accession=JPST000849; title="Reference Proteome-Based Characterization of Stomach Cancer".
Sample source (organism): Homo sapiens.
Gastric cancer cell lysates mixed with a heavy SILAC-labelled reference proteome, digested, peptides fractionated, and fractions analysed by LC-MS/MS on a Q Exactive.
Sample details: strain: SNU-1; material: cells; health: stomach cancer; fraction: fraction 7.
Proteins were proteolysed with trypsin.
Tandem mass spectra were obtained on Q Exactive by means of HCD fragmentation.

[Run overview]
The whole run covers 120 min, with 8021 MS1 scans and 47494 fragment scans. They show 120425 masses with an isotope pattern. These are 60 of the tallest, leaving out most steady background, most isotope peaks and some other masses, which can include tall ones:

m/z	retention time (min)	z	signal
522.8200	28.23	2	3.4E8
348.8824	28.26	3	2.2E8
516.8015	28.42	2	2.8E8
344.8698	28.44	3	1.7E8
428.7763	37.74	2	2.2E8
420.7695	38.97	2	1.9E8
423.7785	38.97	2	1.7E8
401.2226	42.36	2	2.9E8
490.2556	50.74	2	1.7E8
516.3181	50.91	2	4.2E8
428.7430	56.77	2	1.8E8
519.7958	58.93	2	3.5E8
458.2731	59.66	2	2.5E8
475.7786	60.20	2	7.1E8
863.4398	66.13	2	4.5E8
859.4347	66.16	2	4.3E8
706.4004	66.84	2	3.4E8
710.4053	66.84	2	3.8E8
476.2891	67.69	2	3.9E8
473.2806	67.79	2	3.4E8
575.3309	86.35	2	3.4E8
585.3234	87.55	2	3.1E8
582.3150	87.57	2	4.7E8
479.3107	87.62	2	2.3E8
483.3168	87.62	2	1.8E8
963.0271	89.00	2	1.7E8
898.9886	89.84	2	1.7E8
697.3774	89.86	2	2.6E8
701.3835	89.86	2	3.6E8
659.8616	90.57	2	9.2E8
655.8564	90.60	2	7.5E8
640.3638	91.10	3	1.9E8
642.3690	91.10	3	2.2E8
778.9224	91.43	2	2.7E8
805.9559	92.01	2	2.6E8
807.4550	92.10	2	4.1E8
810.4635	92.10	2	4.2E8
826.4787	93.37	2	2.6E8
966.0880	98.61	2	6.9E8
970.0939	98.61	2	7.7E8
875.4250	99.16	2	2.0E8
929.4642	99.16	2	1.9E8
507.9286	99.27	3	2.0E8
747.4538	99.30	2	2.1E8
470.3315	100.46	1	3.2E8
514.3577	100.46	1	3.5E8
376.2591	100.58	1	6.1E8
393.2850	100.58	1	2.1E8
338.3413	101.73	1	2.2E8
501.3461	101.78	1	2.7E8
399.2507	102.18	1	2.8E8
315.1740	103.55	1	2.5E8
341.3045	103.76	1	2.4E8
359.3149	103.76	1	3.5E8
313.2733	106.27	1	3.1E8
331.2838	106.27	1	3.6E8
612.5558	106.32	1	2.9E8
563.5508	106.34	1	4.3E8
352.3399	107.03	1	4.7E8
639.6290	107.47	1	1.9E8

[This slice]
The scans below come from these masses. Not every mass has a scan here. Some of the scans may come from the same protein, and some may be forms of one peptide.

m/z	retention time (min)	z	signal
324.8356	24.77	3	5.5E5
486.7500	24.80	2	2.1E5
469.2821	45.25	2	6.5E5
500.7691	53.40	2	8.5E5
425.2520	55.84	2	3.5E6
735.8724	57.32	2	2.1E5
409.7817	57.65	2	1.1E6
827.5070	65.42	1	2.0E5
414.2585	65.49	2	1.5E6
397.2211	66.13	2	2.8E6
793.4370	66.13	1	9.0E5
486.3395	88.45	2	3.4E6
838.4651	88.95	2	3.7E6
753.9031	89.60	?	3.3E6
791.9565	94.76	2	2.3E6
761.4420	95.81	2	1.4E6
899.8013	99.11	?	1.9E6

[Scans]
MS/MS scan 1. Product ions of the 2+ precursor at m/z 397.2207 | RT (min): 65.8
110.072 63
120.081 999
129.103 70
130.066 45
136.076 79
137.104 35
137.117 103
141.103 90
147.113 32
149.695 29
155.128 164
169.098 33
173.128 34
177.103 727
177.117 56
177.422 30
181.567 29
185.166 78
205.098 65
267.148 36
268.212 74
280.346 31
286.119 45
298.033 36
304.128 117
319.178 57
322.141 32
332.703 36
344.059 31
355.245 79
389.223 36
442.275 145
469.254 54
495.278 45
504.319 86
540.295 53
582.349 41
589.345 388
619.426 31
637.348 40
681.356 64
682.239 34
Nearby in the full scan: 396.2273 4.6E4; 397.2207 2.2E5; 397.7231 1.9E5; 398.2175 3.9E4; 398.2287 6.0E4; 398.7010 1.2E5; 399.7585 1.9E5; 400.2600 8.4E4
Suggested sequence: GFFSSLK[Label:13C(6)15N(2)]
Est. probability: 99%
From: Endoplasmic reticulum aminopeptidase 1 (ERAP1, Q9NZ08)
Fragment assignments: immonium F = 120.08, y1-18 = 137.12, y1 = 155.13, a2 = 177.10, b2 = 205.10, y2 = 268.21, FSS-18 internal = 304.13, FSS internal = 322.14, y3 = 355.25, y4 = 442.28, y5 = 589.35

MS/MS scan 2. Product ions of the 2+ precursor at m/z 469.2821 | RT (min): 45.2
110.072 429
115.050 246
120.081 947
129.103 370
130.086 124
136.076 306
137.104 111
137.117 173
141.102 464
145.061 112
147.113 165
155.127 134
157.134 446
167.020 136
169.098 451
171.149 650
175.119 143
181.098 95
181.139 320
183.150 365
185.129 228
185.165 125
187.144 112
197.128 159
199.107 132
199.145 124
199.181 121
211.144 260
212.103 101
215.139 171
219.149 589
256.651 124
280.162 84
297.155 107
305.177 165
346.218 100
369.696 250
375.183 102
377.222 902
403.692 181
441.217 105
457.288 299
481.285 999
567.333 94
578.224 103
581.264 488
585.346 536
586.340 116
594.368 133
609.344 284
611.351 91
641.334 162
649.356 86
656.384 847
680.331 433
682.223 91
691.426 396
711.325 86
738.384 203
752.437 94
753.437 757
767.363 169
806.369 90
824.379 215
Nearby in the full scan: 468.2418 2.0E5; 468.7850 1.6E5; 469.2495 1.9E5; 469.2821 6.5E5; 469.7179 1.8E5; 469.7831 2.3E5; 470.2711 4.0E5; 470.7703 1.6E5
Suggested sequence: LAPAQYIR[Label:13C(6)]
Est. probability: 99%
From: SNW domain-containing protein 1 (SNW1, Q13573)
Fragment assignments: immonium Y = 136.08, a2 = 157.13, y1 = 181.14, b2 = 185.13, PAQ internal = 297.16, y6^2+ = 377.22, y3 = 457.29, y4-18 = 567.33, y4 = 585.35, y5 = 656.38, y6 = 753.44

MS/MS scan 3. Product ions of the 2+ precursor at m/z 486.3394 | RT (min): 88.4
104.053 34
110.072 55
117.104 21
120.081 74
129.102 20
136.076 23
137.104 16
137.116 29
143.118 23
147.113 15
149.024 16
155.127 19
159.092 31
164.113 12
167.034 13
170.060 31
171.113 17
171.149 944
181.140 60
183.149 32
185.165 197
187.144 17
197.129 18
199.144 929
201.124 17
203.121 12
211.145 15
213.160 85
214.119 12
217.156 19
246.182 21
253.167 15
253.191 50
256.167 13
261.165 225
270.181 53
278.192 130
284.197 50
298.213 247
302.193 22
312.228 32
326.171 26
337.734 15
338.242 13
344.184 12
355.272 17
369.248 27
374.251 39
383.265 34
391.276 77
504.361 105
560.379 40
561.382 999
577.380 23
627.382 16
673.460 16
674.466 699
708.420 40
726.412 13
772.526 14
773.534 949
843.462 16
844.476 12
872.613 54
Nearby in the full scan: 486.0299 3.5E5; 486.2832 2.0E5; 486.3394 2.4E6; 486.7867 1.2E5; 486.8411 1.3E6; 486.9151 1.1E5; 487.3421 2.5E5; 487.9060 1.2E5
Suggested sequence: VVVLGLLPR[Label:13C(6)]
Est. probability: 99%
From: Platelet-activating factor acetylhydrolase IB subunit alpha1 (PAFAH1B3, Q15102)
Fragment assignments: LG-28 internal = 143.12, y1-17 = 164.11, LG internal = 171.11, a2 = 171.15, y1 = 181.14, LP-28 internal = 183.15, VL-28 internal = 185.17, b2 = 199.14, LP internal = 211.15, VL internal = 213.16, y2-17 = 261.17, VLG internal = 270.18, y2 = 278.19, LGL internal = 284.20, b3 = 298.21, VVL internal = 312.23, y6^2+ = 337.73, VVLG internal = 369.25, y3-17 = 374.25, VLGL internal = 383.27, y3 = 391.28, y4 = 504.36, y5 = 561.38, y6 = 674.47, y7 = 773.53

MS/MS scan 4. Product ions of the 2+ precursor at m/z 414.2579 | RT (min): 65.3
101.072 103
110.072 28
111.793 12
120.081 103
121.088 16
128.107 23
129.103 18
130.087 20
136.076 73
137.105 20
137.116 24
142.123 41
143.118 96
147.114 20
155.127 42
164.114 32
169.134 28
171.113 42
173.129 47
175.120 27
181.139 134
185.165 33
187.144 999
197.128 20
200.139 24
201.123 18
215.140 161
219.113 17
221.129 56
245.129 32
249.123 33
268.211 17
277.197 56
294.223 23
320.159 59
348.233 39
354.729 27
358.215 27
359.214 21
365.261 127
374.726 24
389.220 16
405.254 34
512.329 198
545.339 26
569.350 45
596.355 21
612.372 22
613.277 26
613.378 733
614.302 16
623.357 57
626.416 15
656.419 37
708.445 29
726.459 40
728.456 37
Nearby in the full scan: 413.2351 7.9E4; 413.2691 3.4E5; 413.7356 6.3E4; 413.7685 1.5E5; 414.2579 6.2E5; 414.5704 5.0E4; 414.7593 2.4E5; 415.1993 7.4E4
Suggested sequence: TLTFALR[Label:13C(6)]
Est. probability: 99%
From: m7GpppX diphosphatase (DCPS, Q96C86)
Fragment assignments: immonium F = 120.08, y1-17 = 164.11, y1 = 181.14, a2 = 187.14, b2-18 = 197.13, b2 = 215.14, FA internal = 219.11, TF-28 internal = 221.13, TF internal = 249.12, y2-17 = 277.20, y2 = 294.22, TFA internal = 320.16, y3-17 = 348.23, y6-18^2+ = 354.73, y3 = 365.26, precursor-18^2+ = 405.25, y4 = 512.33, y5-17 = 596.36, y5 = 613.38, y6-18 = 708.45, y6 = 726.46

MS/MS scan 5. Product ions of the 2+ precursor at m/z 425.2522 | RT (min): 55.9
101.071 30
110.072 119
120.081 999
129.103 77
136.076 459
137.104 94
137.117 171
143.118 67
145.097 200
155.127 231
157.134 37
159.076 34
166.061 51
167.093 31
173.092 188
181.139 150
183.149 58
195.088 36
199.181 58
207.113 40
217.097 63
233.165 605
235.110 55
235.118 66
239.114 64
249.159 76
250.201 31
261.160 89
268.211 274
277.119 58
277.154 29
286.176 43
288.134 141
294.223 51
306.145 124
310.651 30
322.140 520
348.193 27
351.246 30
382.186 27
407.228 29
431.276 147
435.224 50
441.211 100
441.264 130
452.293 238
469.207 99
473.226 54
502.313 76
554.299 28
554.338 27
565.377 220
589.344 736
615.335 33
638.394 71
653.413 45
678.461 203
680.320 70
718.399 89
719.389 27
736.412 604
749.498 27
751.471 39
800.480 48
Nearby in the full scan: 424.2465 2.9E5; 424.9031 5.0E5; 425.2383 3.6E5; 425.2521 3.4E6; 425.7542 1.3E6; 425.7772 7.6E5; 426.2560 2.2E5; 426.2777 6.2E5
Suggested sequence: IFSAYIK[Label:13C(6)15N(2)]
Est. probability: 99%
From: Actin-related protein 2/3 complex subunit 1B (ARPC1B, O15143)
Fragment assignments: immonium F = 120.08, immonium Y = 136.08, y1-18 = 137.12, y1 = 155.13, SA internal = 159.08, FS-28 internal = 207.11, FS-18 internal = 217.10, a2 = 233.17, FS internal = 235.11, YI-28 internal = 249.16, y2-18 = 250.20, b2 = 261.16, y2 = 268.21, YI internal = 277.15, FSA-18 internal = 288.13, FSA internal = 306.15, SAY internal = 322.14, b3 = 348.19, y3 = 431.28, SAYI internal = 435.22, FSAY internal = 469.21, y4 = 502.31, y5 = 589.34, y6-18 = 718.40, y6-17 = 719.39, y6 = 736.41

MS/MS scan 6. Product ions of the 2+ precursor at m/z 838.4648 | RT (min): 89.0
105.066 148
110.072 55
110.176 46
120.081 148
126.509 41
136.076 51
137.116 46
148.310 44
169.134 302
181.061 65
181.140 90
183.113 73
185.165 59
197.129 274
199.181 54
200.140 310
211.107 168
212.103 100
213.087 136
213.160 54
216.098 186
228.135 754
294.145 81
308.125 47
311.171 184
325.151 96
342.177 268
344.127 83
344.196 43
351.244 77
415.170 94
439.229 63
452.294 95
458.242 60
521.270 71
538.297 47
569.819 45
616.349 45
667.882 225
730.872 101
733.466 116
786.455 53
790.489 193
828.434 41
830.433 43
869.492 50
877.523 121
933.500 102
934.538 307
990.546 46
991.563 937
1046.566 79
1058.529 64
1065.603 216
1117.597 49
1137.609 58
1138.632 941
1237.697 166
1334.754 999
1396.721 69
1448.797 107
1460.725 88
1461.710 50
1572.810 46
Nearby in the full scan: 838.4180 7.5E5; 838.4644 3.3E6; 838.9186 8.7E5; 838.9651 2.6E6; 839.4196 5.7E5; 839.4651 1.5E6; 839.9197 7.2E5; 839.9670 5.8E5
Suggested sequence: NLNPVFGGSGPALTGLR[Label:13C(6)]
Est. probability: 99%
From: Ubiquitin carboxyl-terminal hydrolase 8 (USP8, P40818)
Fragment assignments: immonium F = 120.08, PV-28 internal = 169.13, y1 = 181.14, PV internal = 197.13, a2 = 200.14, b2-17 = 211.11, NP internal = 212.10, b2 = 228.14, NPV internal = 311.17, b3-17 = 325.15, b3 = 342.18, PVF internal = 344.20, y3 = 351.24, b4 = 439.23, y4 = 452.29, NPVF internal = 458.24, b5-17 = 521.27, b5 = 538.30, y12^2+ = 569.82, y14^2+ = 667.88, y7 = 733.47, y8 = 790.49, y9 = 877.52, y10 = 934.54, y11 = 991.56, y12 = 1138.63, y13 = 1237.70, y14 = 1334.75, y15 = 1448.80

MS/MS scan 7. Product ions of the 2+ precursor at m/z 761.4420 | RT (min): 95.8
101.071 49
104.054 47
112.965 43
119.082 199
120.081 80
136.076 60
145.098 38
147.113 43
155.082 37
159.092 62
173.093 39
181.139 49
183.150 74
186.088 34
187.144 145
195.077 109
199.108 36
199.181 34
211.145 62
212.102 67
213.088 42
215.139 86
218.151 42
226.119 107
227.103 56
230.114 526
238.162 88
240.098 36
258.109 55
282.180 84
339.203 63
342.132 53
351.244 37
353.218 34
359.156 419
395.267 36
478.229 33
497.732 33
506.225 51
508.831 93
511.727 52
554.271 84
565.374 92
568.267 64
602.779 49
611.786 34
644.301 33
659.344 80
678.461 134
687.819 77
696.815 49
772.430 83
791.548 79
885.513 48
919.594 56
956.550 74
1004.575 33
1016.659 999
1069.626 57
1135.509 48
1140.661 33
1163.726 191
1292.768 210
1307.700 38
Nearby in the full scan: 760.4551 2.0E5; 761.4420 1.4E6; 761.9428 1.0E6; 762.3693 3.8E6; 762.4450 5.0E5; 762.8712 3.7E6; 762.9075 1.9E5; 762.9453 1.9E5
Suggested sequence: TQEFPQILTLIGR[Label:13C(6)]
Est. probability: 99%
From: Endoplasmic reticulum aminopeptidase 1 (ERAP1, Q9NZ08)
Fragment assignments: immonium Q = 101.07, immonium F = 120.08, y1 = 181.14, LT-28 internal = 187.14, b2-18 = 212.10, b2-17 = 213.09, LT internal = 215.14, PQ internal = 226.12, b2 = 230.11, y2 = 238.16, QE-18 internal = 240.10, QE internal = 258.11, PQI internal = 339.20, b3-17 = 342.13, y3 = 351.24, b3 = 359.16, a4 = 478.23, b4 = 506.23, y9^2+ = 508.83, y5 = 565.37, y6 = 678.46, y7 = 791.55, y8 = 919.59, y9 = 1016.66, y10 = 1163.73, y11 = 1292.77

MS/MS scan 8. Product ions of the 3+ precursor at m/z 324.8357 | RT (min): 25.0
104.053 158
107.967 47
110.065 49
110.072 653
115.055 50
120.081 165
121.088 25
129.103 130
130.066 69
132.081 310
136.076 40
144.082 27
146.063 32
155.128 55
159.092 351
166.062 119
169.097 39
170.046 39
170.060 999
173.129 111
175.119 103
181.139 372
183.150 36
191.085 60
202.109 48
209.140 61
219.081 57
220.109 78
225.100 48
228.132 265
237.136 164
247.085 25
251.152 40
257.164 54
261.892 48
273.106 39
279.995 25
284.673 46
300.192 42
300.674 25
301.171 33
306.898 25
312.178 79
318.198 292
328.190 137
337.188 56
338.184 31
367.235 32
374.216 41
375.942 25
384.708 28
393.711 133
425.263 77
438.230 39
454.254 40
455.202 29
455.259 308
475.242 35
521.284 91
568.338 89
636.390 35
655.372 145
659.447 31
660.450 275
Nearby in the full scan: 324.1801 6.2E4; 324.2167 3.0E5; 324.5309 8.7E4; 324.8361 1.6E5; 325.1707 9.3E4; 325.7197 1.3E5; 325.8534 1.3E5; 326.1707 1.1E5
Suggested sequence: WMSLHHR[Label:13C(6)]
Est. probability: 99%
From: Platelet-activating factor acetylhydrolase IB subunit alpha1 (PAFAH1B3, Q15102)
Fragment assignments: immonium M = 104.05, immonium H = 110.07, immonium W = 159.09, y1 = 181.14, MS-28 internal = 191.09, MS internal = 219.08, y3^2+ = 228.13, LH internal = 251.15, y4^2+ = 284.67, y2-17 = 301.17, y2 = 318.20, y5^2+ = 328.19, SLH internal = 338.18, y6-18^2+ = 384.71, y6^2+ = 393.71, y3-17 = 438.23, y3 = 455.26, SLHH internal = 475.24, y4 = 568.34, y5 = 655.37

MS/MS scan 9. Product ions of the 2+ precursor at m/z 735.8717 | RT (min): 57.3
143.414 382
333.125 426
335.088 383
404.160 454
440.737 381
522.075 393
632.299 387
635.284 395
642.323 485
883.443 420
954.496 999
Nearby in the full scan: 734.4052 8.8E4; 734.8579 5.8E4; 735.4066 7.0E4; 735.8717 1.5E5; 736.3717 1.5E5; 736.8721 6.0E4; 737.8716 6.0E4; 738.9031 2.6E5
Suggested sequence: MSNALAIQVDSEGK[Label:13C(6)15N(2)]
Est. probability: 85%
From: SNW domain-containing protein 1 (SNW1, Q13573)
Fragment assignments: b3 = 333.13, b4 = 404.16, y6 = 642.32, y9 = 954.50

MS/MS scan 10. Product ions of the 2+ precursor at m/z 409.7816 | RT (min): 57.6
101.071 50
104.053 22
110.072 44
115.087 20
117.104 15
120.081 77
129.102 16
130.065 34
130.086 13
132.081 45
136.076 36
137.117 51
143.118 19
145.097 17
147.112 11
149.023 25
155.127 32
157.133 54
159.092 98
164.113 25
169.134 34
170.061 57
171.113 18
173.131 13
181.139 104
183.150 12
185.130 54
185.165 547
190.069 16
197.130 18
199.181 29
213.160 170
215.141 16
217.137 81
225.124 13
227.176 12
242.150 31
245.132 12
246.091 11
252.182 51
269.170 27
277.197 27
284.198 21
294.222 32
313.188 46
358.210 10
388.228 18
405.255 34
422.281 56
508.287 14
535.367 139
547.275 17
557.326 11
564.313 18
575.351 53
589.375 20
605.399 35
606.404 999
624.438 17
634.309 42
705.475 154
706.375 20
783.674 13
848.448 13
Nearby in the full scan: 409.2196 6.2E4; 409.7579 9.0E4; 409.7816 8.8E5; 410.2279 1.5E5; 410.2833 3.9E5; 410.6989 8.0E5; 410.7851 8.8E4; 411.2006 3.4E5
Suggested sequence: LVALQLR[Label:13C(6)]
Est. probability: 99%
From: Proteasome assembly chaperone 2 (PSMG2, Q969U7)
Fragment assignments: immonium Q = 101.07, VA-28 internal = 143.12, AL-28 internal = 157.13, y1-17 = 164.11, VA internal = 171.11, y1 = 181.14, AL internal = 185.13, a2 = 185.17, b2 = 213.16, LQ internal = 242.15, y2-17 = 277.20, b3 = 284.20, y2 = 294.22, ALQ internal = 313.19, y3-17 = 405.26, y3 = 422.28, y4 = 535.37, y5-17 = 589.38, y5 = 606.40, y6 = 705.48

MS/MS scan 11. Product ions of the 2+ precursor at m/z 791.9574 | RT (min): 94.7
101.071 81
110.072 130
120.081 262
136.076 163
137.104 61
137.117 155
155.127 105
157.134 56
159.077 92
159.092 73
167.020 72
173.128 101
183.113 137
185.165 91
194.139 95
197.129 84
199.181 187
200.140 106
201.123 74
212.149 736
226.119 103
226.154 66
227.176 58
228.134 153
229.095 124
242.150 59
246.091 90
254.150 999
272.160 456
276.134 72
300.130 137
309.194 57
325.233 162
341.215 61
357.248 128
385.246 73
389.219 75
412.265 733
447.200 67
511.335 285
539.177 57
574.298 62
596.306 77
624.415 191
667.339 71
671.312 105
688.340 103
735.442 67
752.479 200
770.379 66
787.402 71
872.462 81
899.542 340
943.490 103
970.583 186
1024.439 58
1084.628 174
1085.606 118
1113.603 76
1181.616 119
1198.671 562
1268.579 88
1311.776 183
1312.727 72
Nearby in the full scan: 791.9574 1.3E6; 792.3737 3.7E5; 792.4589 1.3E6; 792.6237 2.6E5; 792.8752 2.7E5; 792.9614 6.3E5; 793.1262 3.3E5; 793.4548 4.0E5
Suggested sequence: ASLINNAFQLVSIGK[Label:13C(6)15N(2)]
Est. probability: 99%
From: Endoplasmic reticulum aminopeptidase 1 (ERAP1, Q9NZ08)
Fragment assignments: immonium Q = 101.07, immonium F = 120.08, y1-18 = 137.12, y1 = 155.13, b2 = 159.08, SL-28 internal = 173.13, SL-18 internal = 183.11, y2-18 = 194.14, LI-28 internal = 199.18, IN-28 internal = 200.14, SL internal = 201.12, y2 = 212.15, LI internal = 227.18, IN internal = 228.13, NN internal = 229.10, QL internal = 242.15, b3-18 = 254.15, b3 = 272.16, FQ internal = 276.13, NNA internal = 300.13, y3 = 325.23, a4 = 357.25, b4 = 385.25, FQL internal = 389.22, y4 = 412.27, NNAF internal = 447.20, y5 = 511.34, b6-17 = 596.31, y6 = 624.42, b7-17 = 667.34, y7 = 752.48, y8 = 899.54, y9 = 970.58, y10 = 1084.63, y11 = 1198.67

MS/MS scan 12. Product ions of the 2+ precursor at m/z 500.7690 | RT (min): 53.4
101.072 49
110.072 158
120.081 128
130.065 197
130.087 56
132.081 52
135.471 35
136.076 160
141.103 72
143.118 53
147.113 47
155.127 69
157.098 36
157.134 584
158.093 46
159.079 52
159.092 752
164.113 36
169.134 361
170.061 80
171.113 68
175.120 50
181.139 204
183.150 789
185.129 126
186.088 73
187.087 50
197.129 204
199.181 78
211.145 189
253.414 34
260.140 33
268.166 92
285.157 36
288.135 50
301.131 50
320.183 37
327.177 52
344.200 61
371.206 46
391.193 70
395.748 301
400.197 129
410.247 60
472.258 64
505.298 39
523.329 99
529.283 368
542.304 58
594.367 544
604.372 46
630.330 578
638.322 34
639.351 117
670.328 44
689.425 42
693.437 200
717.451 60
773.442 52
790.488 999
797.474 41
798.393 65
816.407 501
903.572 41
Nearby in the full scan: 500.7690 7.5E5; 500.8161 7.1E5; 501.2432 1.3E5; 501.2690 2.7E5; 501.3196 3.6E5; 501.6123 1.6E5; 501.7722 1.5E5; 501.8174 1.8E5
Suggested sequence: ALWTGQYR[Label:13C(6)]
Est. probability: 99%
From: Ubiquitin carboxyl-terminal hydrolase 8 (USP8, P40818)
Fragment assignments: immonium Q = 101.07, immonium Y = 136.08, a2 = 157.13, immonium W = 159.09, y1-17 = 164.11, y1 = 181.14, b2 = 185.13, y2-17 = 327.18, y2 = 344.20, b3 = 371.21, y6-17^2+ = 400.20, b4 = 472.26, b5 = 529.28, y5 = 630.33, y6-18 = 798.39, y6 = 816.41

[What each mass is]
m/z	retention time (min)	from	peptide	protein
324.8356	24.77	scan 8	WMSLHHR[Label:13C(6)]	PAFAH1B3
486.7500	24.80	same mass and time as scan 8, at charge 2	WMSLHHR[Label:13C(6)]	PAFAH1B3
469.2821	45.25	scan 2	LAPAQYIR[Label:13C(6)]	SNW1
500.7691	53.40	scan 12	ALWTGQYR[Label:13C(6)]	USP8
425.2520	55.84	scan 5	IFSAYIK[Label:13C(6)15N(2)]	ARPC1B
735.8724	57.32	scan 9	MSNALAIQVDSEGK[Label:13C(6)15N(2)]	SNW1
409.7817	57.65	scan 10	LVALQLR[Label:13C(6)]	PSMG2
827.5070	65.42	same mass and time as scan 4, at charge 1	TLTFALR[Label:13C(6)]	DCPS
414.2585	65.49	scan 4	TLTFALR[Label:13C(6)]	DCPS
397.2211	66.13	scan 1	GFFSSLK[Label:13C(6)15N(2)]	ERAP1
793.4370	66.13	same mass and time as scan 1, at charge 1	GFFSSLK[Label:13C(6)15N(2)]	ERAP1
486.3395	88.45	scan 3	VVVLGLLPR[Label:13C(6)]	PAFAH1B3
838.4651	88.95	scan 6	NLNPVFGGSGPALTGLR[Label:13C(6)]	USP8
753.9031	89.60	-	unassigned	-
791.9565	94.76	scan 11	ASLINNAFQLVSIGK[Label:13C(6)15N(2)]	ERAP1
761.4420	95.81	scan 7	TQEFPQILTLIGR[Label:13C(6)]	ERAP1
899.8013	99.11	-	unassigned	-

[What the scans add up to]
- Scans 1, 7 and 11: 3 peptides of Endoplasmic reticulum aminopeptidase 1 (ERAP1, Q9NZ08). These scans cover residues 637-651, 829-841 and 893-899 of its 941 residues.
- Scans 2 and 9: 2 peptides of SNW domain-containing protein 1 (SNW1, Q13573). These scans cover residues 82-95 and 171-178 of its 536 residues.
- Scans 3 and 8: 2 peptides of Platelet-activating factor acetylhydrolase IB subunit alpha1 (PAFAH1B3, Q15102). These scans cover residues 23-29 and 133-141 of its 231 residues.
- Scans 6 and 12: 2 peptides of Ubiquitin carboxyl-terminal hydrolase 8 (USP8, P40818). These scans cover residues 764-780 and 836-843 of its 1118 residues.